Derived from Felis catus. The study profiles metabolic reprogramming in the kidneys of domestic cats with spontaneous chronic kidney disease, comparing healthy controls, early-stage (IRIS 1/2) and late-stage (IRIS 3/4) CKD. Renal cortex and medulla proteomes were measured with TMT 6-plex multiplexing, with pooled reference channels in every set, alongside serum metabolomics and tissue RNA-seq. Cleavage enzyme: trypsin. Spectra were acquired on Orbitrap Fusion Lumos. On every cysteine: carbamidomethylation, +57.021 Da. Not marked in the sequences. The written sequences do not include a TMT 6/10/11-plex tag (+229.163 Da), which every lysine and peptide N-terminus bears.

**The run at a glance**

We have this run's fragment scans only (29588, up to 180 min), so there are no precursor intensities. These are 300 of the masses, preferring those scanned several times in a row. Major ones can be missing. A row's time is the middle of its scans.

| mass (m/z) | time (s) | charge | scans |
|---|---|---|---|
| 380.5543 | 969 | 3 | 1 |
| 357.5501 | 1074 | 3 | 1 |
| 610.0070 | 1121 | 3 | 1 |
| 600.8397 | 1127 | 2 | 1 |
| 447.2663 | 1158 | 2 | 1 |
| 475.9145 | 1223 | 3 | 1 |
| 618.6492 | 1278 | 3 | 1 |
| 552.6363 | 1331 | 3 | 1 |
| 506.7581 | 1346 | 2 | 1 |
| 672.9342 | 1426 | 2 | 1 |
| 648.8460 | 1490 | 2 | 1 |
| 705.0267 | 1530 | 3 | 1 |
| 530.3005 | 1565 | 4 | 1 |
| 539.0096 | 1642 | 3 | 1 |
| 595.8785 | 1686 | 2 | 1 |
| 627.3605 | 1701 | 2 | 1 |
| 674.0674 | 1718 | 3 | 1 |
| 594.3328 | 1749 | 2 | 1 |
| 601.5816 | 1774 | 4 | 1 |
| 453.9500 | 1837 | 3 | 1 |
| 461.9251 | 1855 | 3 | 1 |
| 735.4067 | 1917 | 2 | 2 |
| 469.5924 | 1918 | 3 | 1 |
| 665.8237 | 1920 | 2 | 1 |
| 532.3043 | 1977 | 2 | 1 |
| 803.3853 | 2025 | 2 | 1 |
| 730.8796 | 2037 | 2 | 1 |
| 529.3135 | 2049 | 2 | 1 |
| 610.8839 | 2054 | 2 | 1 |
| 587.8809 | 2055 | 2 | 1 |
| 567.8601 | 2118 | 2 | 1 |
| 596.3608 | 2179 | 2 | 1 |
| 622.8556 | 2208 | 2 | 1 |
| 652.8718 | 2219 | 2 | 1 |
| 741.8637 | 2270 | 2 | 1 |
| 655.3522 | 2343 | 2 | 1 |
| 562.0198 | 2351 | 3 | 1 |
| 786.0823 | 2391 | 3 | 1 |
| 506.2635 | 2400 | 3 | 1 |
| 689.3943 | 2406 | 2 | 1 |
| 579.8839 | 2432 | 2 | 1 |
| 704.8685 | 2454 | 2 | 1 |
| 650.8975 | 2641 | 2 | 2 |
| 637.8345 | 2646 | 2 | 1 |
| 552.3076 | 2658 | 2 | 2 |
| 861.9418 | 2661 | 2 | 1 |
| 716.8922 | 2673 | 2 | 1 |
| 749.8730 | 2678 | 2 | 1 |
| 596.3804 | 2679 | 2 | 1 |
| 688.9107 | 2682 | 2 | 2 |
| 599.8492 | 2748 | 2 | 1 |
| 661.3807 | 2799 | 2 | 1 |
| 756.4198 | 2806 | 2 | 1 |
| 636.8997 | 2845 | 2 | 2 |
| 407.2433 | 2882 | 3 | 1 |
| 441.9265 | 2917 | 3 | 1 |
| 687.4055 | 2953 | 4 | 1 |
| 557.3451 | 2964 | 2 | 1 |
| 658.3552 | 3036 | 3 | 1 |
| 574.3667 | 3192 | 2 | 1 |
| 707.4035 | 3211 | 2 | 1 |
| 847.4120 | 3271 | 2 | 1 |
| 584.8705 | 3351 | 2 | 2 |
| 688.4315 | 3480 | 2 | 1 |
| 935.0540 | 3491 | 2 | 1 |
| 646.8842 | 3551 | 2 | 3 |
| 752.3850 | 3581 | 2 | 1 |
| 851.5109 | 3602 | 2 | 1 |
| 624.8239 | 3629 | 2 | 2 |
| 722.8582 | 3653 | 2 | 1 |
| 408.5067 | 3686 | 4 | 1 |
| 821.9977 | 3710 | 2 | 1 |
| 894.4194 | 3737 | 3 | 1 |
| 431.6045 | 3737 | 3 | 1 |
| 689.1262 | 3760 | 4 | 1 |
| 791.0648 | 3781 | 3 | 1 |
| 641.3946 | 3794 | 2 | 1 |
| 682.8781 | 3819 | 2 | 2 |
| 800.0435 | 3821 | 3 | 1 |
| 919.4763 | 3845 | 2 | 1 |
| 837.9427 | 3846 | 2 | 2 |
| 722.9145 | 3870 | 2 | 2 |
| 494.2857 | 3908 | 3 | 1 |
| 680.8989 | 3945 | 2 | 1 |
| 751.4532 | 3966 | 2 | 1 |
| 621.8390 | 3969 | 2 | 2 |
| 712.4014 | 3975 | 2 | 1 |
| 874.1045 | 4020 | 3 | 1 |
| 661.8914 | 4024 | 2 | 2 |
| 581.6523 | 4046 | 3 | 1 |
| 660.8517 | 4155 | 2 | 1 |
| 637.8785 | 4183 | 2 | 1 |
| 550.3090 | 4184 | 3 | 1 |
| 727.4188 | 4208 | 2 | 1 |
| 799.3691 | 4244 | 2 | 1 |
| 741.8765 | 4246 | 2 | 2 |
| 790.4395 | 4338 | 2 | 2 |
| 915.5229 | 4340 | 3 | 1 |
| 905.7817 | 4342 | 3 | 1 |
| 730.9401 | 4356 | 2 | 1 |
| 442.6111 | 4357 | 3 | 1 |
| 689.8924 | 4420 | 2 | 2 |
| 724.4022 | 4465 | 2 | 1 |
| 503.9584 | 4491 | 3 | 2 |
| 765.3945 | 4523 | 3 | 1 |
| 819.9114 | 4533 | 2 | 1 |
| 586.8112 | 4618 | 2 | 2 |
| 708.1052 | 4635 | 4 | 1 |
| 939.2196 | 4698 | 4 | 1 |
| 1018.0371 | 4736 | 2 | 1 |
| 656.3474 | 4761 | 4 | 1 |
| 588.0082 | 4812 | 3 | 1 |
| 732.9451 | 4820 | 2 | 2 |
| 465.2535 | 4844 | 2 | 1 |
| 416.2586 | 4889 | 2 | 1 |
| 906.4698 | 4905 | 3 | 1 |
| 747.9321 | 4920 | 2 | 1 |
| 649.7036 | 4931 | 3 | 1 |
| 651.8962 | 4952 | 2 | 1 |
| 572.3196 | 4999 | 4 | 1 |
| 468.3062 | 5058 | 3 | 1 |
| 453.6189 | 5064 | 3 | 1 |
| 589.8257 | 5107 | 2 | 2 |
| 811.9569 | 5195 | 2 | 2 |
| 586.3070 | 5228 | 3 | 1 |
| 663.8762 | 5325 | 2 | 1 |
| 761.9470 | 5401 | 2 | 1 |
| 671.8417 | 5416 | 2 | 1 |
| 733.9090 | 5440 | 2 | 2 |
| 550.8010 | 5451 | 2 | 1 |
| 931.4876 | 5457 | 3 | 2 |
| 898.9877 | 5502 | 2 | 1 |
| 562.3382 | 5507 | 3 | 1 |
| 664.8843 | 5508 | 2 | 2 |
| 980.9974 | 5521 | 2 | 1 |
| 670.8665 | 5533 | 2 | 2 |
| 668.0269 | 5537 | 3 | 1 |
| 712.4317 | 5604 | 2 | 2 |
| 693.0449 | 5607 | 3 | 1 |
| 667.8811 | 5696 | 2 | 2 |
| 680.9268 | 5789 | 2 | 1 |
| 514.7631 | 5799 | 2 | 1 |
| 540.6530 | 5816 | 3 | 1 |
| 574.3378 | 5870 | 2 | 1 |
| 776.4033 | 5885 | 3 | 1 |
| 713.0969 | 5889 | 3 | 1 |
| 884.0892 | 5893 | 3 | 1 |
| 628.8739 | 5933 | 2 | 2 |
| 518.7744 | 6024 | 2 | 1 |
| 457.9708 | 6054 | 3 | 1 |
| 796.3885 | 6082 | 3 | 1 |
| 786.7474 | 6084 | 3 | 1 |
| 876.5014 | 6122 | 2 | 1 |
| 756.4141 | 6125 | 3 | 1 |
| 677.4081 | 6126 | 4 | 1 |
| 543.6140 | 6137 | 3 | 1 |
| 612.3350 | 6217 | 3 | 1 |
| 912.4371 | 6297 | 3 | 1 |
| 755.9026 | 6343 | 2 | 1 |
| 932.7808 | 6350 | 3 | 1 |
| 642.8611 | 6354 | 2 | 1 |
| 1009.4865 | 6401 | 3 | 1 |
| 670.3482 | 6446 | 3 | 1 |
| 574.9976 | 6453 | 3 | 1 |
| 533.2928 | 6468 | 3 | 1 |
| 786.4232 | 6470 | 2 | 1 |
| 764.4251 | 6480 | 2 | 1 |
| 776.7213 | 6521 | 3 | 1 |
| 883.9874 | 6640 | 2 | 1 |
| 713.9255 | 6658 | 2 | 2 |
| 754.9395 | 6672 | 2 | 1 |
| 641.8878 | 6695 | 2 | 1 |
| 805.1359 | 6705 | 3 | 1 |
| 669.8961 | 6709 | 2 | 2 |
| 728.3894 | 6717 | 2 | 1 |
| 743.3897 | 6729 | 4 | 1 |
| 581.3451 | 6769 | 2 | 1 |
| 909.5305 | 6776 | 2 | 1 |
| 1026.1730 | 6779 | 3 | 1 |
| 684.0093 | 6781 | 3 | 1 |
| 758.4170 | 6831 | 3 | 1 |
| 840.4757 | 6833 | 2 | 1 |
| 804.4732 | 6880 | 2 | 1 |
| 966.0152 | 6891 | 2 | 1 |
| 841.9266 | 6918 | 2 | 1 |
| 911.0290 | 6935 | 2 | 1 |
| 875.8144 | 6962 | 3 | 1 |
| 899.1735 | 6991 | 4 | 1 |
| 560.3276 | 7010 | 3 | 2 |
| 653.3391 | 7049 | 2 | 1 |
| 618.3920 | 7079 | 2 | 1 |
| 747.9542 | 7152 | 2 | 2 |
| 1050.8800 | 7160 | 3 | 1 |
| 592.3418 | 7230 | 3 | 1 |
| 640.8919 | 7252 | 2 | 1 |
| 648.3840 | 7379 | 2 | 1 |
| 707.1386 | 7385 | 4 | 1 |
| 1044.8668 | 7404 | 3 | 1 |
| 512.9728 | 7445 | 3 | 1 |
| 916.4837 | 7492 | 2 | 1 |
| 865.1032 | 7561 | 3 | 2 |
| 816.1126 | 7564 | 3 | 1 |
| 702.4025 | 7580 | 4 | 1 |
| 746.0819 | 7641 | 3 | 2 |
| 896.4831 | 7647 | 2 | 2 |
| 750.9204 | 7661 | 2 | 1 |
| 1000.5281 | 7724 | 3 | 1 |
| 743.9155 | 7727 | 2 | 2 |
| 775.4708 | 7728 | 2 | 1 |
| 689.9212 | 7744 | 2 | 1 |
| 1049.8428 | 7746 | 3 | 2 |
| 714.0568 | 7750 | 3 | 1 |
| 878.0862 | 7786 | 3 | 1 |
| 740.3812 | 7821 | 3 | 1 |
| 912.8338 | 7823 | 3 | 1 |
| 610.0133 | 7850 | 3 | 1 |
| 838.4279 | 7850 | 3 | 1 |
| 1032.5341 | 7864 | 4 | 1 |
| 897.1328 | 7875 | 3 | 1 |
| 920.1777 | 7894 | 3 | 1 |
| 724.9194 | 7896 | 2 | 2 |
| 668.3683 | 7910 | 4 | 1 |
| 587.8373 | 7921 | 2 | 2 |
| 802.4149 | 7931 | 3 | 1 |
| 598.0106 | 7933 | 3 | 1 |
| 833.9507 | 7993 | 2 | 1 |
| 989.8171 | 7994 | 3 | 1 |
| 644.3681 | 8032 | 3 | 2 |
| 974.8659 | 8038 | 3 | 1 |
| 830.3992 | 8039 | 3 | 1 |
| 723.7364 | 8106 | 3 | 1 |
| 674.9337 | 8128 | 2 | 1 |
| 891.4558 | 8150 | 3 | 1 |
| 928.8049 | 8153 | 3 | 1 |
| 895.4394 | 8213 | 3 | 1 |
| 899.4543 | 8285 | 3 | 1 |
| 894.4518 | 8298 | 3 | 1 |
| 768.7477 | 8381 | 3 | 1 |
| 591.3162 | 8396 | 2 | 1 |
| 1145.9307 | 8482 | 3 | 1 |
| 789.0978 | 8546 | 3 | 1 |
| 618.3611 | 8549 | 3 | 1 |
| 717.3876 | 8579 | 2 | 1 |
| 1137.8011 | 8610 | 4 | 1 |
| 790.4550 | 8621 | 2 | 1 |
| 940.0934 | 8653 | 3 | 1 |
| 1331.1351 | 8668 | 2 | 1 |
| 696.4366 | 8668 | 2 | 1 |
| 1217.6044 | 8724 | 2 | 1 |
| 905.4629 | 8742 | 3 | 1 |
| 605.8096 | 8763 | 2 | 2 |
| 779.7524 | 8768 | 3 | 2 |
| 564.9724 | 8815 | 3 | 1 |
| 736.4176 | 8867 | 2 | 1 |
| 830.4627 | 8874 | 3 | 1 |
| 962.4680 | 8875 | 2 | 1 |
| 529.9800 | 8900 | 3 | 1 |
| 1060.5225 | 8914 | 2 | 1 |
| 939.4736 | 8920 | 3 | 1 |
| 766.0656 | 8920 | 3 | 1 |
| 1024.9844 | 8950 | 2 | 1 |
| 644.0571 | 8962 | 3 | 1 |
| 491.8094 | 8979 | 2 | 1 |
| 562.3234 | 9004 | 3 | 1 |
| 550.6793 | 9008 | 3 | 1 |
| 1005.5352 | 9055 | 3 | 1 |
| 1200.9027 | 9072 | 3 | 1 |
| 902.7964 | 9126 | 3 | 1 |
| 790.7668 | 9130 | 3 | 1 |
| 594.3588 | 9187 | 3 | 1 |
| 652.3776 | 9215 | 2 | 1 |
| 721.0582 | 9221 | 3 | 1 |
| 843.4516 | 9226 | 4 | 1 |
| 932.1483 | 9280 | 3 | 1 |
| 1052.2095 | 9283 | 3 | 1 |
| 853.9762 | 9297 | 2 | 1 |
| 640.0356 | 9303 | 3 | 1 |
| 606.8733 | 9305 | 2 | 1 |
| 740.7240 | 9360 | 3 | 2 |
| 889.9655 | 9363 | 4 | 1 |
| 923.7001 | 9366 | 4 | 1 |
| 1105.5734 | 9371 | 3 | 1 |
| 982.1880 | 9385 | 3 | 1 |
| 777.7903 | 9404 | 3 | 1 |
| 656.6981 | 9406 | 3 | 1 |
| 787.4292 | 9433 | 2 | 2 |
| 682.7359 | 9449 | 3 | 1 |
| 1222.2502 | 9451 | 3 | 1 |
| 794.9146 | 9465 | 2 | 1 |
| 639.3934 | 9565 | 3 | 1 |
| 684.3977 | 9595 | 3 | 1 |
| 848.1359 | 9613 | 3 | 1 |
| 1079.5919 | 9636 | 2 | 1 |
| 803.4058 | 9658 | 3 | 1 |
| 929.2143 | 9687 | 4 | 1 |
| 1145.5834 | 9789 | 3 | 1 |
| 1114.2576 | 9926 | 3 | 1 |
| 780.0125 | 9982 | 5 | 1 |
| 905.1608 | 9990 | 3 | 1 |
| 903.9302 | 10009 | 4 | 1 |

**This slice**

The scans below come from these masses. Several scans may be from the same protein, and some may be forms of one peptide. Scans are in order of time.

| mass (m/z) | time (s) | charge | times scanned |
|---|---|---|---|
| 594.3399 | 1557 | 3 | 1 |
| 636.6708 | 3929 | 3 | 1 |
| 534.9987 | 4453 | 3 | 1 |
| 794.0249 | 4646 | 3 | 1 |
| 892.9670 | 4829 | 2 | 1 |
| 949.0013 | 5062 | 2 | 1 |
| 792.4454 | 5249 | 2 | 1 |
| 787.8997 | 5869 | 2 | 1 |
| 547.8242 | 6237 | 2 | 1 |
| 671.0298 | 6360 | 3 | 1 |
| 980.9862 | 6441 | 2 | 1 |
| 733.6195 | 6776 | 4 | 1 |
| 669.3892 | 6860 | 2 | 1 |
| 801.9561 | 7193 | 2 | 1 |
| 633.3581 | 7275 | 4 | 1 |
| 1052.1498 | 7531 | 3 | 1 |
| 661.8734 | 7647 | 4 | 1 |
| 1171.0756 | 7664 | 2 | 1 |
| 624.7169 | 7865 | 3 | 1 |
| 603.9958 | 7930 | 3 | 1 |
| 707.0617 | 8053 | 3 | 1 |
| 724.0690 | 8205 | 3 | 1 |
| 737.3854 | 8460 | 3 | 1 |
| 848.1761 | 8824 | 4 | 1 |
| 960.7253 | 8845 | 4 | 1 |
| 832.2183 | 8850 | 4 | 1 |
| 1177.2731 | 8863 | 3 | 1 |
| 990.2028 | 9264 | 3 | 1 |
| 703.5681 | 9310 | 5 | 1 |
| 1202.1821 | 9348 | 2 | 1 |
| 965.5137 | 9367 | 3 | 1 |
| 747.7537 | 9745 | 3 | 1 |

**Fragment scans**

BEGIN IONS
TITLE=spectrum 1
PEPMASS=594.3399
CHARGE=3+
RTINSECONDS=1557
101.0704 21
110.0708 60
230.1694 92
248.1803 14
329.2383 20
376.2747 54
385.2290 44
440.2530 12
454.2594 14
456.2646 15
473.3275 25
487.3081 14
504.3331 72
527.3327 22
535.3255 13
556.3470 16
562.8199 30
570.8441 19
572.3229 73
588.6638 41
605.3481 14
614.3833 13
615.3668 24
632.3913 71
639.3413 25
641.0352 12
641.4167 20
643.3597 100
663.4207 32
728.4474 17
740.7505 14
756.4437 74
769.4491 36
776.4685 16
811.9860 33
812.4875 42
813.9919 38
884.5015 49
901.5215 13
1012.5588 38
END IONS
Possible sequences: {"VQDAIQQHQQK": "very strong, 99%"}
Annotation: 376.2747 -> y1; 504.3331 -> y2; 632.3913 -> y3; 769.4491 -> y4; 385.2290 -> y4^2+; 605.3481 -> y8^2+; 329.2383 -> b1; 572.3229 -> b3; 643.3597 -> b4; 756.4437 -> b5; 884.5015 -> b6; 1012.5588 -> b7; 639.3413 -> b9^2+; 487.3081 -> y2-NH3; 614.3833 -> y3-H2O; 615.3668 -> y3-NH3; 728.4474 -> a5; 588.6638 -> precursor-NH3^3+; 101.0704 -> imm. Q; 110.0708 -> imm. H; 230.1694 -> intact tag

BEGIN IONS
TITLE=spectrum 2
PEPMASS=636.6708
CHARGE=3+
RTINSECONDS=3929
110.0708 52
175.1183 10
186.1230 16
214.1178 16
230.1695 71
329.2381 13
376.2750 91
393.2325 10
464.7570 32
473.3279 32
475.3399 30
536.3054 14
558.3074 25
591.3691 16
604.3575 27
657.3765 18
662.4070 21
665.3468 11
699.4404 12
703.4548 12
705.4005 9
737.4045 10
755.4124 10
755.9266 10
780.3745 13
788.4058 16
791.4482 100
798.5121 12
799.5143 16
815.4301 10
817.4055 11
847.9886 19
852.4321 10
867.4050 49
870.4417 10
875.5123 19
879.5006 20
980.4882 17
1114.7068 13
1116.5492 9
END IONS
Possible sequences: {"TIFAEHISDECK": "very strong, 99%"}
Annotation: 376.2750 -> y1; 536.3054 -> y2; 665.3468 -> y3; 780.3745 -> y4; 867.4050 -> y5; 980.4882 -> y6; 591.3691 -> b3; 662.4070 -> b4; 791.4482 -> b5; 464.7570 -> b6^2+; 110.0708 -> imm. H; 230.1695 -> intact tag

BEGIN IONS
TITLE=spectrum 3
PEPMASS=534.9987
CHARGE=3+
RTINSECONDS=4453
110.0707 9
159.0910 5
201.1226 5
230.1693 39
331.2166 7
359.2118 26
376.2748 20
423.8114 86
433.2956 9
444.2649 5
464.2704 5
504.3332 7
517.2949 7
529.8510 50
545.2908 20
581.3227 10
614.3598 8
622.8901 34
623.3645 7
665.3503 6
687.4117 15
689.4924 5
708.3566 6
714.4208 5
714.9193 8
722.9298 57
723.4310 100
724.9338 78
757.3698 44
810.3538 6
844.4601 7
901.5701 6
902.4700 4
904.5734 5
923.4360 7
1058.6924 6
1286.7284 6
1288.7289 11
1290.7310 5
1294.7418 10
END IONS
Possible sequences: {"EWPDLKK": "very strong, 98%"}
Annotation: 376.2748 -> y1; 423.8114 -> y3^2+; 1058.6924 -> y5; 529.8510 -> y5^2+; 622.8901 -> y6^2+; 359.2118 -> b1; 545.2908 -> b2; 757.3698 -> b4; 614.3598 -> b6^2+; 331.2166 -> a1; 517.2949 -> a2; 159.0910 -> imm. W; 230.1693 -> intact tag

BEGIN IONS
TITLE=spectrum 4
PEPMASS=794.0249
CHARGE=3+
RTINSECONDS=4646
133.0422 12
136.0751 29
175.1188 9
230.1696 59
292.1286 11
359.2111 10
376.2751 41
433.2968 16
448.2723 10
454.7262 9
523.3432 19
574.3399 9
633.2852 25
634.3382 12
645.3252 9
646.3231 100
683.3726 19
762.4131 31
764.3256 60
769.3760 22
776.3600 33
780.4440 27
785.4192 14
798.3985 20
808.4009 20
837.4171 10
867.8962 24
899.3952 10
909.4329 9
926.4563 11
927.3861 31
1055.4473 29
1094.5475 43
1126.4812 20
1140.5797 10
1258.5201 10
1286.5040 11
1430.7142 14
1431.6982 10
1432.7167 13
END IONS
Possible sequences: {"ENCMYQACPAQDCFK": "very strong, 99%"}
Annotation: 376.2751 -> y1; 523.3432 -> y2; 683.3726 -> y3; 798.3985 -> y4; 926.4563 -> y5; 1094.5475 -> y7; 359.2111 -> b1; 633.2852 -> b3; 764.3256 -> b4; 927.3861 -> b5; 1055.4473 -> b6; 1126.4812 -> b7; 1286.5040 -> b8; 909.4329 -> y5-NH3; 454.7262 -> y5-H2O^2+; 899.3952 -> a5; 1258.5201 -> a8; 292.1286 -> internal-YQ; 133.0422 -> imm. C(cam); 136.0751 -> imm. Y; 230.1696 -> intact tag

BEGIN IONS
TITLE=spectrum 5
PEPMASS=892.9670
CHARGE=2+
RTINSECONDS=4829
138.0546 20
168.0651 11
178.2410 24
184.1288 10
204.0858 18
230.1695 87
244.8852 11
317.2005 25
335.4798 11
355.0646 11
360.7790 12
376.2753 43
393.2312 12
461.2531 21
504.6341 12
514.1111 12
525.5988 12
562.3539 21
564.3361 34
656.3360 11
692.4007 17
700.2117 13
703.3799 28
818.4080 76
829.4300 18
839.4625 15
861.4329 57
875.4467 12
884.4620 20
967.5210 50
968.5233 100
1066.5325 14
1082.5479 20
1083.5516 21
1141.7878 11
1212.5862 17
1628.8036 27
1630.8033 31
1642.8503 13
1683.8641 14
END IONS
Possible sequences: {"SSGIEN(+0.98)GAFQGMK": "very strong, 99%"}
Annotation: 376.2753 -> y1; 564.3361 -> y3; 692.4007 -> y4; 839.4625 -> y5; 967.5210 -> y7; 1082.5479 -> y8; 317.2005 -> b1; 461.2531 -> b3; 703.3799 -> b5; 818.4080 -> b6; 230.1695 -> intact tag; 1083.5516 -> y8 M+1

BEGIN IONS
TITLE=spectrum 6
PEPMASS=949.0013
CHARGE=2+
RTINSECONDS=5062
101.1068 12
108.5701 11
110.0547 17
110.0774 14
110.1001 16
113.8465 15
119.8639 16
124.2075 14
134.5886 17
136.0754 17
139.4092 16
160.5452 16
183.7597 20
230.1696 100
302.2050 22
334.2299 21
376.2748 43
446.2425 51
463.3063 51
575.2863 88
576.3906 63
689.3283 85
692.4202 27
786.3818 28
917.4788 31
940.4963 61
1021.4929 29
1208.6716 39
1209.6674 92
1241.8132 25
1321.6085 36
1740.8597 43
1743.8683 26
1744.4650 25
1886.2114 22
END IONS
Possible sequences: {"SEENPYASVDLSK": "very strong, 99%"}
Annotation: 376.2748 -> y1; 463.3063 -> y2; 576.3906 -> y3; 1208.6716 -> y9; 446.2425 -> b2; 575.2863 -> b3; 689.3283 -> b4; 786.3818 -> b5; 1321.6085 -> b10; 136.0754 -> imm. Y; 230.1696 -> intact tag

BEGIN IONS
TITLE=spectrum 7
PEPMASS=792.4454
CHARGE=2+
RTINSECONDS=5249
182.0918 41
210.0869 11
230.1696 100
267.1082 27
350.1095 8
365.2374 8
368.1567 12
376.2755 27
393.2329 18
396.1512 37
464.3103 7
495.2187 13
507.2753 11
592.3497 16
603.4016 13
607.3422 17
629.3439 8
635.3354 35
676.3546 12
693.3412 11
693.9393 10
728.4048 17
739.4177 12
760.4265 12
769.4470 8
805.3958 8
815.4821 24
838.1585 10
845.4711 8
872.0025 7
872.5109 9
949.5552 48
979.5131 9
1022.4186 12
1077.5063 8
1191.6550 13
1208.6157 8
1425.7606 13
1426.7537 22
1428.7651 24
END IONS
Possible sequences: {"YGGQPLFSEK": "very strong, 99%"}
Annotation: 376.2755 -> y1; 592.3497 -> y3; 739.4177 -> y4; 949.5552 -> y6; 1191.6550 -> y9; 393.2329 -> b1; 507.2753 -> b3; 635.3354 -> b4; 845.4711 -> b6; 1208.6157 -> b9; 365.2374 -> a1; 607.3422 -> a4; 230.1696 -> intact tag

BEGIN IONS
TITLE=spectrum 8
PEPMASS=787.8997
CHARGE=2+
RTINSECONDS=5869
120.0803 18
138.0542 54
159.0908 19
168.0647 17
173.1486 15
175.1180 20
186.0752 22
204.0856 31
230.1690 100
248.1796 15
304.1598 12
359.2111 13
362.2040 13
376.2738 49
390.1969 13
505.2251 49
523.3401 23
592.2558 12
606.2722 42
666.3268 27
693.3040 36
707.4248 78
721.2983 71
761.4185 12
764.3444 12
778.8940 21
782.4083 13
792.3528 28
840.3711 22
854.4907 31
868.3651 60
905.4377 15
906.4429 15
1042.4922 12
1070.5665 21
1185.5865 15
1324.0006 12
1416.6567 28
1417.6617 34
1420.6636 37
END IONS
Possible sequences: {"CDSEFPSFK": "very strong, 99%"}
Annotation: 376.2738 -> y1; 523.3401 -> y2; 707.4248 -> y4; 854.4907 -> y5; 1070.5665 -> y7; 1185.5865 -> y8; 390.1969 -> b1; 505.2251 -> b2; 592.2558 -> b3; 721.2983 -> b4; 868.3651 -> b5; 362.2040 -> a1; 693.3040 -> a4; 840.3711 -> a5; 778.8940 -> precursor-H2O^2+; 120.0803 -> imm. F; 230.1690 -> intact tag

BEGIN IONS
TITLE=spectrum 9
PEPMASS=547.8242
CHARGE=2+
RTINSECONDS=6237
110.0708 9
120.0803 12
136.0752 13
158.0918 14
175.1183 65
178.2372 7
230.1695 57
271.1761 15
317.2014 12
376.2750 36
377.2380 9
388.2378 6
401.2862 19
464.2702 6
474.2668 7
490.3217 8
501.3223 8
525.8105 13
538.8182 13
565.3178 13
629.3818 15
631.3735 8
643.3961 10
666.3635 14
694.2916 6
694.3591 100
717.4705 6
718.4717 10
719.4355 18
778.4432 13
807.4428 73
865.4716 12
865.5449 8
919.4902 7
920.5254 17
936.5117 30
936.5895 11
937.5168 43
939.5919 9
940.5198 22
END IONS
Possible sequences: {"SFTELLR": "very strong, 99%"}
Annotation: 175.1183 -> y1; 401.2862 -> y3; 631.3735 -> y5; 778.4432 -> y6; 317.2014 -> b1; 464.2702 -> b2; 565.3178 -> b3; 694.3591 -> b4; 807.4428 -> b5; 920.5254 -> b6; 158.0918 -> y1-NH3; 271.1761 -> y2-NH3; 666.3635 -> a4; 538.8182 -> precursor-H2O^2+; 120.0803 -> imm. F; 230.1695 -> intact tag

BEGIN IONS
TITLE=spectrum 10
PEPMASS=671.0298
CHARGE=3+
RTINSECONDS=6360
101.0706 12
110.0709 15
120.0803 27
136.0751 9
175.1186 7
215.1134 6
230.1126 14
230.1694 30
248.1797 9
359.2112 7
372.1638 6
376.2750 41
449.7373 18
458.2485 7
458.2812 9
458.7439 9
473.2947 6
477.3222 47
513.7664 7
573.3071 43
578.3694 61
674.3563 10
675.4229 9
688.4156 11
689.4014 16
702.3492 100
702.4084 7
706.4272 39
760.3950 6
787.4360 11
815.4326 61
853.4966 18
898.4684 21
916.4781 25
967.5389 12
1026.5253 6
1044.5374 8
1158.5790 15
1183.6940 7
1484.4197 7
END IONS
Possible sequences: {"EVDELTQNFQTTK": "very strong, 99%"}
Annotation: 376.2750 -> y1; 477.3222 -> y2; 578.3694 -> y3; 706.4272 -> y4; 853.4966 -> y5; 967.5389 -> y6; 359.2112 -> b1; 458.2812 -> b2; 573.3071 -> b3; 702.3492 -> b4; 815.4326 -> b5; 916.4781 -> b6; 1044.5374 -> b7; 1158.5790 -> b8; 688.4156 -> y4-H2O; 689.4014 -> y4-NH3; 898.4684 -> b6-H2O; 1026.5253 -> b7-H2O; 674.3563 -> a4; 787.4360 -> a5; 230.1126 -> internal-TQ; 101.0706 -> imm. Q; 120.0803 -> imm. F; 230.1694 -> intact tag

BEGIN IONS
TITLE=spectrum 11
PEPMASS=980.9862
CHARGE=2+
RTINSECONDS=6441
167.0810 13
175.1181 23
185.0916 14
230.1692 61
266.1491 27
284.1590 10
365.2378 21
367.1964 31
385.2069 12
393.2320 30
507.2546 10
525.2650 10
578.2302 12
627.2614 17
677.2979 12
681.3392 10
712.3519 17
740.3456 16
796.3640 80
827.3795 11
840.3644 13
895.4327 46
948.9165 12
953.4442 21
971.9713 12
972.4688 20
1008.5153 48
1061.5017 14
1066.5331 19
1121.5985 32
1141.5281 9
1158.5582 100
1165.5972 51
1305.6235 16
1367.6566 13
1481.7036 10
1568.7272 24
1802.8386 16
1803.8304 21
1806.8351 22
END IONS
Possible sequences: {"YSNSDVIIYVGCGER": "very strong, 99%"}
Annotation: 175.1181 -> y1; 578.2302 -> y5; 677.2979 -> y6; 840.3644 -> y7; 953.4442 -> y8; 1066.5331 -> y9; 1165.5972 -> y10; 1367.6566 -> y12; 1481.7036 -> y13; 1568.7272 -> y14; 393.2320 -> b1; 681.3392 -> b4; 796.3640 -> b5; 895.4327 -> b6; 1008.5153 -> b7; 1121.5985 -> b8; 365.2378 -> a1; 971.9713 -> precursor-H2O^2+; 972.4688 -> precursor-NH3^2+; 230.1692 -> intact tag

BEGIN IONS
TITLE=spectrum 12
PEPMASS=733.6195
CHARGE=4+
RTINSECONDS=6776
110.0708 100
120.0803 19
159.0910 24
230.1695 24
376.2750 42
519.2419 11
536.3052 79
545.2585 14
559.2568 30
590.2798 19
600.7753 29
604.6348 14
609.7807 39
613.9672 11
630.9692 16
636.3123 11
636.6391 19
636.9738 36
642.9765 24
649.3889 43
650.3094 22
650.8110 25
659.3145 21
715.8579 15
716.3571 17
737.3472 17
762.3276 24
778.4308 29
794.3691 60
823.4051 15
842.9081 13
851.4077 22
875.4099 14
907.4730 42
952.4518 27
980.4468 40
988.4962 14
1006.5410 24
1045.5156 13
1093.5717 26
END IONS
Possible sequences: {"CEAFGWHTVIVDGHSVEELCK": "very strong, 99%"}
Annotation: 376.2750 -> y1; 536.3052 -> y2; 649.3889 -> y3; 778.4308 -> y4; 907.4730 -> y5; 1006.5410 -> y6; 1093.5717 -> y7; 519.2419 -> b2; 590.2798 -> b3; 737.3472 -> b4; 794.3691 -> b5; 980.4468 -> b6; 559.2568 -> b7^2+; 609.7807 -> b8^2+; 659.3145 -> b9^2+; 715.8579 -> b10^2+; 851.4077 -> b13^2+; 600.7753 -> b8-H2O^2+; 650.3094 -> b9-H2O^2+; 952.4518 -> a6; 110.0708 -> imm. H; 120.0803 -> imm. F; 159.0910 -> imm. W; 230.1695 -> intact tag; 650.8110 -> b9-H2O^2+ M+1; 716.3571 -> b10^2+ M+1
Looks chimeric with: EQCDLLGPGM(+15.99)ADMCK/3 at m/z 733.68, with 762.3276 -> b4; 875.4099 -> b5; 988.4962 -> b6; 1045.5156 -> b7

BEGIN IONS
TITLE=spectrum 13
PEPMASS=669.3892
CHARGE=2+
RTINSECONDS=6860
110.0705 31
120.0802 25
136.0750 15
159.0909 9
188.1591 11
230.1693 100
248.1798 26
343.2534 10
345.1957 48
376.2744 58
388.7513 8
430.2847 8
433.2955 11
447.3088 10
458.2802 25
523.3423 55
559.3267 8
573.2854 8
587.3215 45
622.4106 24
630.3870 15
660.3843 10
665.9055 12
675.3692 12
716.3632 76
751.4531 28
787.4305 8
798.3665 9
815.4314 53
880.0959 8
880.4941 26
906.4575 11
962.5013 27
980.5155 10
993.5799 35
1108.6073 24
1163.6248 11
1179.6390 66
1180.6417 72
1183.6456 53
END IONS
Possible sequences: {"DLEEVFK": "very strong, 99%"}
Annotation: 376.2744 -> y1; 523.3423 -> y2; 622.4106 -> y3; 751.4531 -> y4; 880.4941 -> y5; 993.5799 -> y6; 345.1957 -> b1; 458.2802 -> b2; 587.3215 -> b3; 716.3632 -> b4; 815.4314 -> b5; 962.5013 -> b6; 430.2847 -> a2; 559.3267 -> a3; 660.3843 -> precursor-H2O^2+; 120.0802 -> imm. F; 230.1693 -> intact tag

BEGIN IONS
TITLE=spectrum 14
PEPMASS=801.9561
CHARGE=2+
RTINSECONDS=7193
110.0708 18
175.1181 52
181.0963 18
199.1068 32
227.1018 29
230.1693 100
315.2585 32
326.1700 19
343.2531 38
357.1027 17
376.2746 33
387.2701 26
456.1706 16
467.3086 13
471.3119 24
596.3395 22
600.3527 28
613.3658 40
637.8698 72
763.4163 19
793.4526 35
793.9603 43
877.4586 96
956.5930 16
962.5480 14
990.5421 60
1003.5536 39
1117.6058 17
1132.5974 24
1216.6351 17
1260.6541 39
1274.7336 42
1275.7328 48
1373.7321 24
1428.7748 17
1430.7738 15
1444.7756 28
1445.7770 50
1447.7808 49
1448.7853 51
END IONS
Possible sequences: {"LQEYNIPEVIR": "very strong, 99%"}
Annotation: 175.1181 -> y1; 387.2701 -> y3; 613.3658 -> y5; 1003.5536 -> y8; 1132.5974 -> y9; 1260.6541 -> y10; 343.2531 -> b1; 471.3119 -> b2; 600.3527 -> b3; 763.4163 -> b4; 877.4586 -> b5; 990.5421 -> b6; 1216.6351 -> b8; 596.3395 -> y5-NH3; 315.2585 -> a1; 962.5480 -> a6; 199.1068 -> internal-PE-CO; 227.1018 -> internal-PE; 326.1700 -> internal-PEV; 230.1693 -> intact tag

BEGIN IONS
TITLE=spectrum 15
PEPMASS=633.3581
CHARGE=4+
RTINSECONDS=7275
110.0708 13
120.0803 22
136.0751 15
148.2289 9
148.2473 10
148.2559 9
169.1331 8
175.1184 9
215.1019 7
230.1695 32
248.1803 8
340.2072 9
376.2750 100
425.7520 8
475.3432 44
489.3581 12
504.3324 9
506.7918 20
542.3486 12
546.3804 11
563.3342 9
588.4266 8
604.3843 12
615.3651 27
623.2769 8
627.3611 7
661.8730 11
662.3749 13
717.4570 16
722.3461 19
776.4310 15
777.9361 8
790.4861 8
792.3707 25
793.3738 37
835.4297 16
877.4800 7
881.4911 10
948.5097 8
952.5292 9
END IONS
Possible sequences: {"AGLAHLYGIAGSVNVTGDEVK at M+1": "very strong, 99%"}
Annotation: 376.2750 -> y1; 475.3432 -> y2; 604.3843 -> y3; 776.4310 -> y5; 877.4800 -> y6; 542.3486 -> b4; 340.2072 -> b5^2+; 506.7918 -> b8^2+; 563.3342 -> b9^2+; 627.3611 -> b11^2+; 661.8730 -> b12-H2O^2+; 110.0708 -> imm. H; 136.0751 -> imm. Y; 230.1695 -> intact tag; 662.3749 -> b12-H2O^2+ M+1

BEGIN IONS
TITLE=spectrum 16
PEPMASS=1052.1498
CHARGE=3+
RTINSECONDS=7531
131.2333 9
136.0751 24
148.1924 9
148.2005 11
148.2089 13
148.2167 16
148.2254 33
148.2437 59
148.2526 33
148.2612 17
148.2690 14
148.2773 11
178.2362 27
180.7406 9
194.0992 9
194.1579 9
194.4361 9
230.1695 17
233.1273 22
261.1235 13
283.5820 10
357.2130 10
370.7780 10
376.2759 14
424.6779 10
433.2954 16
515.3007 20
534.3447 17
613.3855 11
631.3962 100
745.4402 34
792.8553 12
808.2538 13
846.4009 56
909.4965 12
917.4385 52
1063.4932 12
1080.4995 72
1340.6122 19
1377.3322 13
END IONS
Possible sequences: {"GIDSEDAYPYVGQDESCMYNPTGK": "strong, 90%"}
Annotation: 376.2759 -> y1; 433.2954 -> y2; 534.3447 -> y3; 631.3962 -> y4; 745.4402 -> y5; 515.3007 -> b3; 846.4009 -> b6; 917.4385 -> b7; 1080.4995 -> b8; 1340.6122 -> b10; 613.3855 -> y4-H2O; 233.1273 -> internal-YP-CO; 261.1235 -> internal-YP; 136.0751 -> imm. Y; 230.1695 -> intact tag

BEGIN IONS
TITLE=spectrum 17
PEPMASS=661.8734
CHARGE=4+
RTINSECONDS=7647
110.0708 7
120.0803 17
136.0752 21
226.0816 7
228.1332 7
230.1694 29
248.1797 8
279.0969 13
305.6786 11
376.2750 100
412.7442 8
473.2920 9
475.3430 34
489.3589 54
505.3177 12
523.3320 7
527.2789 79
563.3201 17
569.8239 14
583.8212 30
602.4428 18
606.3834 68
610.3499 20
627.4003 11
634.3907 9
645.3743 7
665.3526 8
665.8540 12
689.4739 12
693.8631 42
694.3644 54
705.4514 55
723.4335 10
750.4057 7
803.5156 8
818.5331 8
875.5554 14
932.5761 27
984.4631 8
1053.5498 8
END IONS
Possible sequences: {"VGSHITGGDIYGIVNENSLIK": "very strong, 99%"}
Annotation: 376.2750 -> y1; 489.3589 -> y2; 602.4428 -> y3; 689.4739 -> y4; 803.5156 -> y5; 473.2920 -> b3; 610.3499 -> b4; 305.6786 -> b4^2+; 723.4335 -> b5; 412.7442 -> b6^2+; 1053.5498 -> b9; 527.2789 -> b9^2+; 583.8212 -> b10^2+; 665.3526 -> b11^2+; 693.8631 -> b12^2+; 750.4057 -> b13^2+; 110.0708 -> imm. H; 136.0752 -> imm. Y; 230.1694 -> intact tag; 665.8540 -> b11^2+ M+1; 694.3644 -> b12^2+ M+1

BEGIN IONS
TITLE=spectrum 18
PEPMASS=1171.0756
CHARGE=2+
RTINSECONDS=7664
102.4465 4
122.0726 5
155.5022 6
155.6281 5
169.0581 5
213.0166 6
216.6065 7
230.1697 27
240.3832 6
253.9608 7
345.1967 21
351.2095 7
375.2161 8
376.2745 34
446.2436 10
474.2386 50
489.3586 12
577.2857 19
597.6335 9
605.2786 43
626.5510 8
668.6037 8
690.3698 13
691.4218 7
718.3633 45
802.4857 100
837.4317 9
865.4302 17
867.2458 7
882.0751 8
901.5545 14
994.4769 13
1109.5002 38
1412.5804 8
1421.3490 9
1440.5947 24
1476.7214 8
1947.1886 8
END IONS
Possible sequences: {"DEMIFEDCGNVPSEIK": "very strong, 99%"}
Annotation: 376.2745 -> y1; 489.3586 -> y2; 802.4857 -> y5; 901.5545 -> y6; 1476.7214 -> y11; 345.1967 -> b1; 474.2386 -> b2; 605.2786 -> b3; 718.3633 -> b4; 865.4302 -> b5; 994.4769 -> b6; 1109.5002 -> b7; 1440.5947 -> b10; 446.2436 -> a2; 577.2857 -> a3; 690.3698 -> a4; 837.4317 -> a5; 230.1697 -> intact tag

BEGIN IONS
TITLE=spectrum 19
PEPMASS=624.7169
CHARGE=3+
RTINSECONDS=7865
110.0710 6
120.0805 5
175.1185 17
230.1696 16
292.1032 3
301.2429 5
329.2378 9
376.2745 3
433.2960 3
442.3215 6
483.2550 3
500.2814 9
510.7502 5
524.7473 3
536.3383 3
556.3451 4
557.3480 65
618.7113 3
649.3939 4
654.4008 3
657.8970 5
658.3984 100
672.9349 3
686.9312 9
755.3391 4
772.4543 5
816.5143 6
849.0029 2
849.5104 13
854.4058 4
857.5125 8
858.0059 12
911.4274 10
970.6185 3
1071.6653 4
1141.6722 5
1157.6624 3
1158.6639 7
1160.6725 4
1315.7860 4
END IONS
Possible sequences: {"VLDPFTIKPLDR": "very strong, 99%"}
Annotation: 175.1185 -> y1; 500.2814 -> y4; 970.6185 -> y6; 1071.6653 -> y7; 536.3383 -> y7^2+; 1315.7860 -> y9; 658.3984 -> y9^2+; 772.4543 -> y11^2+; 329.2378 -> b1; 442.3215 -> b2; 557.3480 -> b3; 654.4008 -> b4; 686.9312 -> b8^2+; 849.5104 -> b11^2+; 483.2550 -> y4-NH3; 649.3939 -> y9-H2O^2+; 301.2429 -> a1; 618.7113 -> precursor-H2O^3+; 816.5143 -> internal-PFTIK; 120.0805 -> imm. F; 230.1696 -> intact tag

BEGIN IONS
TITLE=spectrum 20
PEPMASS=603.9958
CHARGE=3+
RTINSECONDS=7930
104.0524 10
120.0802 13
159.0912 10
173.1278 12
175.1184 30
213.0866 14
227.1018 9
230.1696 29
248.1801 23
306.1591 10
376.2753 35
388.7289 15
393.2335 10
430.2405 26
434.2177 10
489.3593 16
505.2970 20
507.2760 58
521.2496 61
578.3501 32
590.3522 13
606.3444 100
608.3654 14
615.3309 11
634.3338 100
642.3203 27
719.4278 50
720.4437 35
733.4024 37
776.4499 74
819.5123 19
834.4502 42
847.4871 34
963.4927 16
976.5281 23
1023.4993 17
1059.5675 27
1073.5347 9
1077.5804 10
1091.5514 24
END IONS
Possible sequences: {"YNVLGAETVISQMR": "very strong, 99%"}
Annotation: 175.1184 -> y1; 306.1591 -> y2; 434.2177 -> y3; 521.2496 -> y4; 634.3338 -> y5; 733.4024 -> y6; 834.4502 -> y7; 963.4927 -> y8; 1091.5514 -> y10; 393.2335 -> b1; 507.2760 -> b2; 606.3444 -> b3; 719.4278 -> b4; 776.4499 -> b5; 847.4871 -> b6; 976.5281 -> b7; 1077.5804 -> b8; 1073.5347 -> y10-H2O; 1059.5675 -> b8-H2O; 578.3501 -> a3; 104.0524 -> imm. M; 230.1696 -> intact tag
Looks chimeric with: LYTLVMTDPDAPSR/3 at m/z 603.32, with 430.2405 -> y4; 642.3203 -> y6; 720.4437 -> b4; 819.5123 -> b5

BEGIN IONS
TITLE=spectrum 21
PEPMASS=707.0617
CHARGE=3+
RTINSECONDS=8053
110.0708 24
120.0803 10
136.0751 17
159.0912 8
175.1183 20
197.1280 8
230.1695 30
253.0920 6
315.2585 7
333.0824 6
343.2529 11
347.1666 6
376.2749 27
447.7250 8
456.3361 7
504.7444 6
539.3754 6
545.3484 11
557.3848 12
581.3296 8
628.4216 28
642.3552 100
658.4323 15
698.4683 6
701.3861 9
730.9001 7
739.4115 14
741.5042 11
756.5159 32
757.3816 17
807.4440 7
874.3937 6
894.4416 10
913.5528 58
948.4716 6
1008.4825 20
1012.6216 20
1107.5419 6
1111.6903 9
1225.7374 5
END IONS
Possible sequences: {"LITAIGDVVNHDPVVGDR": "very strong, 99%"}
Annotation: 175.1183 -> y1; 347.1666 -> y3; 642.3552 -> y6; 757.3816 -> y7; 894.4416 -> y8; 447.7250 -> y8^2+; 1008.4825 -> y9; 504.7444 -> y9^2+; 1107.5419 -> y10; 343.2529 -> b1; 456.3361 -> b2; 557.3848 -> b3; 628.4216 -> b4; 741.5042 -> b5; 913.5528 -> b7; 1012.6216 -> b8; 1111.6903 -> b9; 1225.7374 -> b10; 739.4115 -> b12^2+; 539.3754 -> b3-H2O; 730.9001 -> b12-NH3^2+; 315.2585 -> a1; 701.3861 -> precursor-NH3^3+; 197.1280 -> internal-PV; 253.0920 -> internal-HD; 110.0708 -> imm. H; 230.1695 -> intact tag

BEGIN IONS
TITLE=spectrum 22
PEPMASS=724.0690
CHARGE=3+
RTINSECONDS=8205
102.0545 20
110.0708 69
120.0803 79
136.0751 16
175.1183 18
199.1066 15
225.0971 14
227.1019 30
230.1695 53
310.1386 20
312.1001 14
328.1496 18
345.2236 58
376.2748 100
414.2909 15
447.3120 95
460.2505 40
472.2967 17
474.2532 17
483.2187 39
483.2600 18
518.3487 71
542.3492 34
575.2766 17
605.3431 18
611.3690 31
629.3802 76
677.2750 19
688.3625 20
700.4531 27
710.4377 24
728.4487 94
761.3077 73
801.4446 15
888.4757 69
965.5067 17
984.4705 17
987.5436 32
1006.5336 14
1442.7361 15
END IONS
Possible sequences: {"HVTSCTKSYEAAK at M+1": "very weak, 15%", "ELPPDTTLLDLQNN(+0.98)K": "very weak, 15%", "ELPPDTTLLDLQN(+0.98)NK": "very weak, 5%", "something else": "moderate, 65%"}
Annotation, assuming the first: 376.2748 -> y1; 447.3120 -> y2; 518.3487 -> y3; 629.3802 -> y4-H2O; 888.4757 -> b12-H2O^2+; 102.0545 -> imm. E; 110.0708 -> imm. H; 136.0751 -> imm. Y; 230.1695 -> intact tag

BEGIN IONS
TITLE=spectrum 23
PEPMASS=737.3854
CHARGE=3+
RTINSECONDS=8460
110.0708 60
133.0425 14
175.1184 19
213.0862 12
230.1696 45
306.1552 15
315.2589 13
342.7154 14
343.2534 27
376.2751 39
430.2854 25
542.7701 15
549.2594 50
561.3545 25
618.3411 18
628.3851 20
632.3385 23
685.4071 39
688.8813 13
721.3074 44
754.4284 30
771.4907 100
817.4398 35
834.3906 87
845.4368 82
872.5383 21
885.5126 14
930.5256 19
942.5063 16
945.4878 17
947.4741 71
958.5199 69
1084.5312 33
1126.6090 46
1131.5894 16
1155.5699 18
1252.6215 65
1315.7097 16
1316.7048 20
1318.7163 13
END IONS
Possible sequences: {"ISPTGCLPAHLLGDMWGR": "very strong, 99%"}
Annotation: 175.1184 -> y1; 549.2594 -> y4; 721.3074 -> y6; 834.3906 -> y7; 947.4741 -> y8; 1084.5312 -> y9; 542.7701 -> y9^2+; 1155.5699 -> y10; 1252.6215 -> y11; 343.2534 -> b1; 430.2854 -> b2; 628.3851 -> b4; 685.4071 -> b5; 845.4368 -> b6; 958.5199 -> b7; 1126.6090 -> b9; 632.3385 -> b10^2+; 688.8813 -> b11^2+; 315.2589 -> a1; 817.4398 -> a6; 930.5256 -> a7; 306.1552 -> internal-PAH; 110.0708 -> imm. H; 133.0425 -> imm. C(cam); 230.1696 -> intact tag

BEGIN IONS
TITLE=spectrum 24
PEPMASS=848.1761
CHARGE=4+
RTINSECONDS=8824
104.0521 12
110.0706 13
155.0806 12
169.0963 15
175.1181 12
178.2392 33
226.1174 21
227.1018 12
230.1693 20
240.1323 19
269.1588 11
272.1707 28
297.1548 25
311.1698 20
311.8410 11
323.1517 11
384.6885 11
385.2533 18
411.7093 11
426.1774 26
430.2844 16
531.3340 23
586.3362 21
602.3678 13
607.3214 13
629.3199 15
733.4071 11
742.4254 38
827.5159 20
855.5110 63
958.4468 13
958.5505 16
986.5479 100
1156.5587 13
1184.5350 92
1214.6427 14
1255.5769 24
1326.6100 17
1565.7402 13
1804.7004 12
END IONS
Possible sequences: {"IQDVGLMPMGGTVPGAAPAAAAPEEAEEDIPR": "strong, 90%"}
Annotation: 175.1181 -> y1; 272.1707 -> y2; 385.2533 -> y3; 629.3199 -> y5; 958.4468 -> y8; 1184.5350 -> y10; 1255.5769 -> y11; 1326.6100 -> y12; 1565.7402 -> y15; 586.3362 -> b3; 742.4254 -> b5; 855.5110 -> b6; 986.5479 -> b7; 1214.6427 -> b9; 827.5159 -> a6; 958.5505 -> a7; 155.0806 -> internal-PG; 169.0963 -> internal-AP; 226.1174 -> internal-PGA; 227.1018 -> internal-PE; 240.1323 -> internal-AAP; 297.1548 -> internal-PGAA; 311.1698 -> internal-AAPA; 104.0521 -> imm. M; 230.1693 -> intact tag

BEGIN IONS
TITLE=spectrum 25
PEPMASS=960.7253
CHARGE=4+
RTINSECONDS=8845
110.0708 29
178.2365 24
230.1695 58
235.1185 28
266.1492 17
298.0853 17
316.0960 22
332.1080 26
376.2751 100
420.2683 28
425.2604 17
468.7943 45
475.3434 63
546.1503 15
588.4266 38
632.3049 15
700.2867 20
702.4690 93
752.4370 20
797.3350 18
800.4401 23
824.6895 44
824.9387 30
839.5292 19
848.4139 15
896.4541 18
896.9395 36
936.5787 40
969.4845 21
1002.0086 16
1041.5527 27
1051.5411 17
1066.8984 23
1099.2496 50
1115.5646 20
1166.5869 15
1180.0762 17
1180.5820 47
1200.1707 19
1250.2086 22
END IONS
Possible sequences: {"CEEAGCEGLLRPHVVWFGENLDPAILEEVDR at M+1": "weak, 60%", "LRYLMDTGRNTEEEEAMMQEWFM(+15.99)LVNK at M+1": "very weak, 10%", "something else": "very weak, 30%"}
Annotation, assuming the first: 1041.5527 -> y9; 110.0708 -> imm. H; 230.1695 -> intact tag

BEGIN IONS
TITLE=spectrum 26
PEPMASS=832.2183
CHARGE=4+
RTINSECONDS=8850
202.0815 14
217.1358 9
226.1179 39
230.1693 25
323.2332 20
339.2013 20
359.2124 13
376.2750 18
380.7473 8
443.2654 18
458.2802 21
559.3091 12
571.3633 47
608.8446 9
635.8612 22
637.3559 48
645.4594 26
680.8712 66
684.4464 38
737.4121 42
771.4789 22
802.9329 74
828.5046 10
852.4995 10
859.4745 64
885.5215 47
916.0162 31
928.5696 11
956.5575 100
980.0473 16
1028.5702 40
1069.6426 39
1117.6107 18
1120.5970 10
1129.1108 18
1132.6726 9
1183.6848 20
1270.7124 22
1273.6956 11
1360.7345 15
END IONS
Possible sequences: {"EVILSGGAINSPQLLMLSGVGNADDLRK": "very strong, 99%"}
Annotation: 376.2750 -> y1; 645.4594 -> y3; 323.2332 -> y3^2+; 380.7473 -> y4^2+; 1117.6107 -> y8; 559.3091 -> y8^2+; 608.8446 -> y9^2+; 1273.6956 -> y10; 637.3559 -> y10^2+; 1360.7345 -> y11; 680.8712 -> y11^2+; 737.4121 -> y12^2+; 802.9329 -> y13^2+; 859.4745 -> y14^2+; 916.0162 -> y15^2+; 980.0473 -> y16^2+; 1028.5702 -> y17^2+; 1129.1108 -> y19^2+; 359.2124 -> b1; 458.2802 -> b2; 571.3633 -> b3; 684.4464 -> b4; 771.4789 -> b5; 828.5046 -> b6; 885.5215 -> b7; 956.5575 -> b8; 1069.6426 -> b9; 1183.6848 -> b10; 1270.7124 -> b11; 1120.5970 -> y19-NH3^2+; 928.5696 -> a8; 202.0815 -> internal-NS; 226.1179 -> internal-PQ; 339.2013 -> internal-PQL; 230.1693 -> intact tag

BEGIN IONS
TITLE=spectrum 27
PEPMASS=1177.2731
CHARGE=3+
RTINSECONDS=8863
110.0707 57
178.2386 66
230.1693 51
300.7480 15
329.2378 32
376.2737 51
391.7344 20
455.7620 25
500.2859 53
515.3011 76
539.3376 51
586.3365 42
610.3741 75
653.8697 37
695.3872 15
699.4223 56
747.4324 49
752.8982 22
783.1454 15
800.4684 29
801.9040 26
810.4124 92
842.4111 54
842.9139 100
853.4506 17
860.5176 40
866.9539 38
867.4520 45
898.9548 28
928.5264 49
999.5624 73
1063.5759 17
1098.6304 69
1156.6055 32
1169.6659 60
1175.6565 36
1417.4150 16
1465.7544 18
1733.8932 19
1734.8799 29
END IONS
Possible sequences: {"VADALTQAVAHM(+15.99)DDLPTAMSALSDLHAYK": "very strong, 99%"}
Annotation: 376.2737 -> y1; 539.3376 -> y2; 610.3741 -> y3; 747.4324 -> y4; 860.5176 -> y5; 1175.6565 -> y8; 1733.8932 -> y14; 867.4520 -> y14^2+; 329.2378 -> b1; 515.3011 -> b3; 586.3365 -> b4; 699.4223 -> b5; 800.4684 -> b6; 928.5264 -> b7; 999.5624 -> b8; 1098.6304 -> b9; 1169.6659 -> b10; 653.8697 -> b11^2+; 842.4111 -> b14^2+; 898.9548 -> b15^2+; 810.4124 -> y13-NH3^2+; 110.0707 -> imm. H; 230.1693 -> intact tag; 842.9139 -> b14^2+ M+1

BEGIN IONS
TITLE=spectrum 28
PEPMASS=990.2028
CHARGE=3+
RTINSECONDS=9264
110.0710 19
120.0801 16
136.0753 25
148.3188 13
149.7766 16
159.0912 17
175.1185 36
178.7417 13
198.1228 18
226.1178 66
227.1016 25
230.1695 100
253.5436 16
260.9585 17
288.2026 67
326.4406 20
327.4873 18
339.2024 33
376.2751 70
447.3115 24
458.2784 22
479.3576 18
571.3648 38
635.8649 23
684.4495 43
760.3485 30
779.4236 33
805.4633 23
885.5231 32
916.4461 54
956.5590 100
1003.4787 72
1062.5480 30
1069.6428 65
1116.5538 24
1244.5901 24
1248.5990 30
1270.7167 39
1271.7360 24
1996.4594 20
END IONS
Compared with scan 26, this peptide measures about 357.26 Da lighter. The peaks in common include scan 26's b2, b3, b4, b7, b8, b9 and b11. Shifted by that mass: that scan's y3 to 288.2026 (y2 here), y10 to 916.4461 (y9 here), y11 to 1003.4787 (y10 here).
Possible sequences: {"EVILSGGAINSPQLLMLSGVGNADDLR": "very strong, 99%"}
Annotation: 175.1185 -> y1; 288.2026 -> y2; 916.4461 -> y9; 1003.4787 -> y10; 1116.5538 -> y11; 458.2784 -> b2; 571.3648 -> b3; 684.4495 -> b4; 885.5231 -> b7; 956.5590 -> b8; 1069.6428 -> b9; 1270.7167 -> b11; 1062.5480 -> y21-NH3^2+; 198.1228 -> internal-PQ-CO; 226.1178 -> internal-PQ; 339.2024 -> internal-PQL; 230.1695 -> intact tag

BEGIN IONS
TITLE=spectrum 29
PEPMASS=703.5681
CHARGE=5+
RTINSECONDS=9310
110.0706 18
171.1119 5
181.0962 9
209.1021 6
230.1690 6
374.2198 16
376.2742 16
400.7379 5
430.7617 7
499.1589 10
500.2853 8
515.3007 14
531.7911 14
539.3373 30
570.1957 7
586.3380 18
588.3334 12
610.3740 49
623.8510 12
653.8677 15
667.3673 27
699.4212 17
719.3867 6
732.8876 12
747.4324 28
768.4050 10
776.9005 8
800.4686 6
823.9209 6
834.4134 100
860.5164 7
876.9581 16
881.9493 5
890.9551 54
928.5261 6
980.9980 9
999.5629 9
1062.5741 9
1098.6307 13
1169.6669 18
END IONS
Compared with scan 27, this peptide measures about 15.99 Da lighter. Recurring here: that scan's b9, b10, b11^2+, y1, y2, y3, y4 and y5. Moved by the same mass, divided by the ion's charge: scan 27's b14^2+ to 834.4134, b15^2+ to 890.9551.
Possible sequences: {"VADALTQAVAHMDDLPTAMSALSDLHAYK": "very strong, 99%"}
Annotation: 376.2742 -> y1; 539.3373 -> y2; 610.3740 -> y3; 747.4324 -> y4; 374.2198 -> y4^2+; 860.5164 -> y5; 430.7617 -> y5^2+; 1062.5741 -> y7; 531.7911 -> y7^2+; 588.3334 -> y8^2+; 623.8510 -> y9^2+; 667.3673 -> y10^2+; 732.8876 -> y11^2+; 768.4050 -> y12^2+; 515.3007 -> b3; 586.3380 -> b4; 699.4212 -> b5; 800.4686 -> b6; 928.5261 -> b7; 999.5629 -> b8; 1098.6307 -> b9; 1169.6669 -> b10; 653.8677 -> b11^2+; 719.3867 -> b12^2+; 776.9005 -> b13^2+; 834.4134 -> b14^2+; 890.9551 -> b15^2+; 881.9493 -> b15-H2O^2+; 980.9980 -> b17-H2O^2+; 171.1119 -> internal-AV; 209.1021 -> internal-AH; 499.1589 -> internal-HMDD; 110.0706 -> imm. H; 230.1690 -> intact tag

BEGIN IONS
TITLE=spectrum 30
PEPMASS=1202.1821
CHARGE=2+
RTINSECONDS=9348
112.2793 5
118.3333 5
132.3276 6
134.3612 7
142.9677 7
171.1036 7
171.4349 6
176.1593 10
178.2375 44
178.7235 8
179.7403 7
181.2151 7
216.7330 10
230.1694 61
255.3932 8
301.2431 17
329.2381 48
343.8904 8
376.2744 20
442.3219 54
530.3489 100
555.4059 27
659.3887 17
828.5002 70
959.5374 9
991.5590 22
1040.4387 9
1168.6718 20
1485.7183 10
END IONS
Possible sequences: {"VILGTDYPFPLGELEPGK": "very strong, 99%"}
Annotation: 376.2744 -> y1; 530.3489 -> y3; 659.3887 -> y4; 1168.6718 -> y9; 329.2381 -> b1; 442.3219 -> b2; 555.4059 -> b3; 828.5002 -> b6; 991.5590 -> b7; 301.2431 -> a1; 230.1694 -> intact tag

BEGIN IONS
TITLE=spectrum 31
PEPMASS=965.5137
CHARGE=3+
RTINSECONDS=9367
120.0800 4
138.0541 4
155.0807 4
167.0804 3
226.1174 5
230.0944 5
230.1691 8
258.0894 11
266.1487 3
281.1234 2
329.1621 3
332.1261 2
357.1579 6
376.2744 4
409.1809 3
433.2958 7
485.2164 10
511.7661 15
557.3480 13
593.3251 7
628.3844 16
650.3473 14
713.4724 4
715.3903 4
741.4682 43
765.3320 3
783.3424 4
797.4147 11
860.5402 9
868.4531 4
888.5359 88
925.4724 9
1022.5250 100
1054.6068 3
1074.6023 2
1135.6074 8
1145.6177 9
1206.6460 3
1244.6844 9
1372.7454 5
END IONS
Possible sequences: {"VLDALFPCVQGGTTAIPGAFGCGK": "very strong, 99%"}
Annotation: 376.2744 -> y1; 433.2958 -> y2; 593.3251 -> y3; 650.3473 -> y4; 797.4147 -> y5; 868.4531 -> y6; 925.4724 -> y7; 1022.5250 -> y8; 511.7661 -> y8^2+; 1135.6074 -> y9; 1206.6460 -> y10; 557.3480 -> b3; 628.3844 -> b4; 741.4682 -> b5; 888.5359 -> b6; 1145.6177 -> b8; 1244.6844 -> b9; 1372.7454 -> b10; 713.4724 -> a5; 860.5402 -> a6; 155.0807 -> internal-PG; 226.1174 -> internal-PGA; 230.0944 -> internal-PC-CO; 258.0894 -> internal-PC; 357.1579 -> internal-PCV; 485.2164 -> internal-PCVQ; 120.0800 -> imm. F; 230.1691 -> intact tag

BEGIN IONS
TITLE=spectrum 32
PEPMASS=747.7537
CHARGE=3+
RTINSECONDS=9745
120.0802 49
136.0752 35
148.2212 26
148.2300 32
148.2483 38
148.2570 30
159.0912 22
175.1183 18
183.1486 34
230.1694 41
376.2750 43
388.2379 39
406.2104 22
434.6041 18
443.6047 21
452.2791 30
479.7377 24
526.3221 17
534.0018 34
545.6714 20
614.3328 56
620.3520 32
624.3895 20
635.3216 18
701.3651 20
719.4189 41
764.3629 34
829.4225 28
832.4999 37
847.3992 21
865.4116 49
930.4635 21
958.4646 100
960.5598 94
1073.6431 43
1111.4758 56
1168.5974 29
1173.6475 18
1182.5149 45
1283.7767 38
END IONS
Possible sequences: {"ASPESQEPLIQLVQAFVR": "very strong, 99%"}
Annotation: 175.1183 -> y1; 620.3520 -> y5; 719.4189 -> y6; 832.4999 -> y7; 960.5598 -> y8; 1073.6431 -> y9; 1283.7767 -> y11; 388.2379 -> b2; 614.3328 -> b4; 701.3651 -> b5; 829.4225 -> b6; 958.4646 -> b7; 1168.5974 -> b9; 930.4635 -> a7; 120.0802 -> imm. F; 230.1694 -> intact tag

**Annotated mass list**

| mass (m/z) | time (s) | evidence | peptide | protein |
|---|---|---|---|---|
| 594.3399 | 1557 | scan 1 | VQDAIQQHQQK | ATAD3A |
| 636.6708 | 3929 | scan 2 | TIFAEHISDECK | RPL3 |
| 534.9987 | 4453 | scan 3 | EWPDLKK | ACMSD |
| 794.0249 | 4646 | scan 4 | ENCMYQACPAQDCFK | RPA1 |
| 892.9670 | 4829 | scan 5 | SSGIEN(+0.98)GAFQGMK | DCN |
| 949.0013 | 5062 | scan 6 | SEENPYASVDLSK | ACE2 |
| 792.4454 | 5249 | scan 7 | YGGQPLFSEK | HNRNPUL2 |
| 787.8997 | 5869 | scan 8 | CDSEFPSFK | RPA1 |
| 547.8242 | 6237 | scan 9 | SFTELLR | GNMT |
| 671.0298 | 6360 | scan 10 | EVDELTQNFQTTK | NIBAN1 |
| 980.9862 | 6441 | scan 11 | YSNSDVIIYVGCGER | ATP6V1A |
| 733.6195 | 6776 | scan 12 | CEAFGWHTVIVDGHSVEELCK | TKT |
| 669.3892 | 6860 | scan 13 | DLEEVFK | ANXA13 |
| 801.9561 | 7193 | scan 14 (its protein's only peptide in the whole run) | LQEYNIPEVIR | CDS2 (rests on one peptide) |
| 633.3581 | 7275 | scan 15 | AGLAHLYGIAGSVNVTGDEVK at M+1 | FBP2 |
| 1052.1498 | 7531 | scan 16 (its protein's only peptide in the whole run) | GIDSEDAYPYVGQDESCMYNPTGK | CTSK (rests on one peptide) |
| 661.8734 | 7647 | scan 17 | VGSHITGGDIYGIVNENSLIK | ATP6V1A |
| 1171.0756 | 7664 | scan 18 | DEMIFEDCGNVPSEIK | ATP1B1 |
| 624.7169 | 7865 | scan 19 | VLDPFTIKPLDR | TKT |
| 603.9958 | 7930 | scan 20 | YNVLGAETVISQMR | HNRNPUL2 |
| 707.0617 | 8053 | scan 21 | LITAIGDVVNHDPVVGDR | a variant or close relative of PYGL |
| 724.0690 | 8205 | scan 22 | HVTSCTKSYEAAK at M+1 (only a guess) | - |
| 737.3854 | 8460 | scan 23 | ISPTGCLPAHLLGDMWGR | ACE2 |
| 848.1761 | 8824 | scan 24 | IQDVGLMPMGGTVPGAAPAAAAPEEAEEDIPR | MRPL12 |
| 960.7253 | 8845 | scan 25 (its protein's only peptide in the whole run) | CEEAGCEGLLRPHVVWFGENLDPAILEEVDR at M+1 (uncertain) | SIRT5, if the peptide is right (rests on one peptide) |
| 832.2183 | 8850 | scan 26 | EVILSGGAINSPQLLMLSGVGNADDLRK | CHDH |
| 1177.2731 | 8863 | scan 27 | VADALTQAVAHM(+15.99)DDLPTAMSALSDLHAYK | HBA (or a close relative) |
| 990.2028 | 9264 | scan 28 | EVILSGGAINSPQLLMLSGVGNADDLR | CHDH |
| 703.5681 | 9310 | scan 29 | VADALTQAVAHMDDLPTAMSALSDLHAYK | HBA (or a close relative) |
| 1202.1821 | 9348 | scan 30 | VILGTDYPFPLGELEPGK | ACMSD |
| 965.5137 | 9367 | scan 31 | VLDALFPCVQGGTTAIPGAFGCGK | ATP6V1A |
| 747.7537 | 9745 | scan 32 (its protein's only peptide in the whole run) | ASPESQEPLIQLVQAFVR | NUP188 (rests on one peptide) |

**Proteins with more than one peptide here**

- Scans 3 and 30: 2 peptides of 2-amino-3-carboxymuconate-6-semialdehyde decarboxylase (ACMSD, A0ABI7Y5Y0). These scans cover residues 13-19 and 286-303 of its 336 residues.
- Scans 4 and 8: 2 peptides of Replication protein A subunit (RPA1, A0ABI8AJ31). These scans cover residues 475-489 and 504-512 of its 657 residues.
- Scans 6 and 23: 2 peptides of Angiotensin-converting enzyme 2 (ACE2, Q56H28). These scans cover residues 256-273 and 776-788 of its 805 residues.
- Scans 7 and 20: 2 peptides of Uncharacterized protein (HNRNPUL2, A0ABI7YLJ9). These scans cover residues 265-274 and 482-495 of its 747 residues.
- Scans 11, 17 and 31: 3 peptides of V-type proton ATPase catalytic subunit A (ATP6V1A, A0ABI7XGE4). These scans cover residues 144-164, 234-257 and 267-281 of its 618 residues.
- Scans 12 and 19: 2 peptides of Transketolase (TKT, A0ABI7YVR3). These scans cover residues 269-289 and 594-605 of its 686 residues.
- Scans 26 and 28: 2 peptides of Choline dehydrogenase (CHDH, A0ABI7ZAN6). These scans cover residues 321-348 of its 624 residues.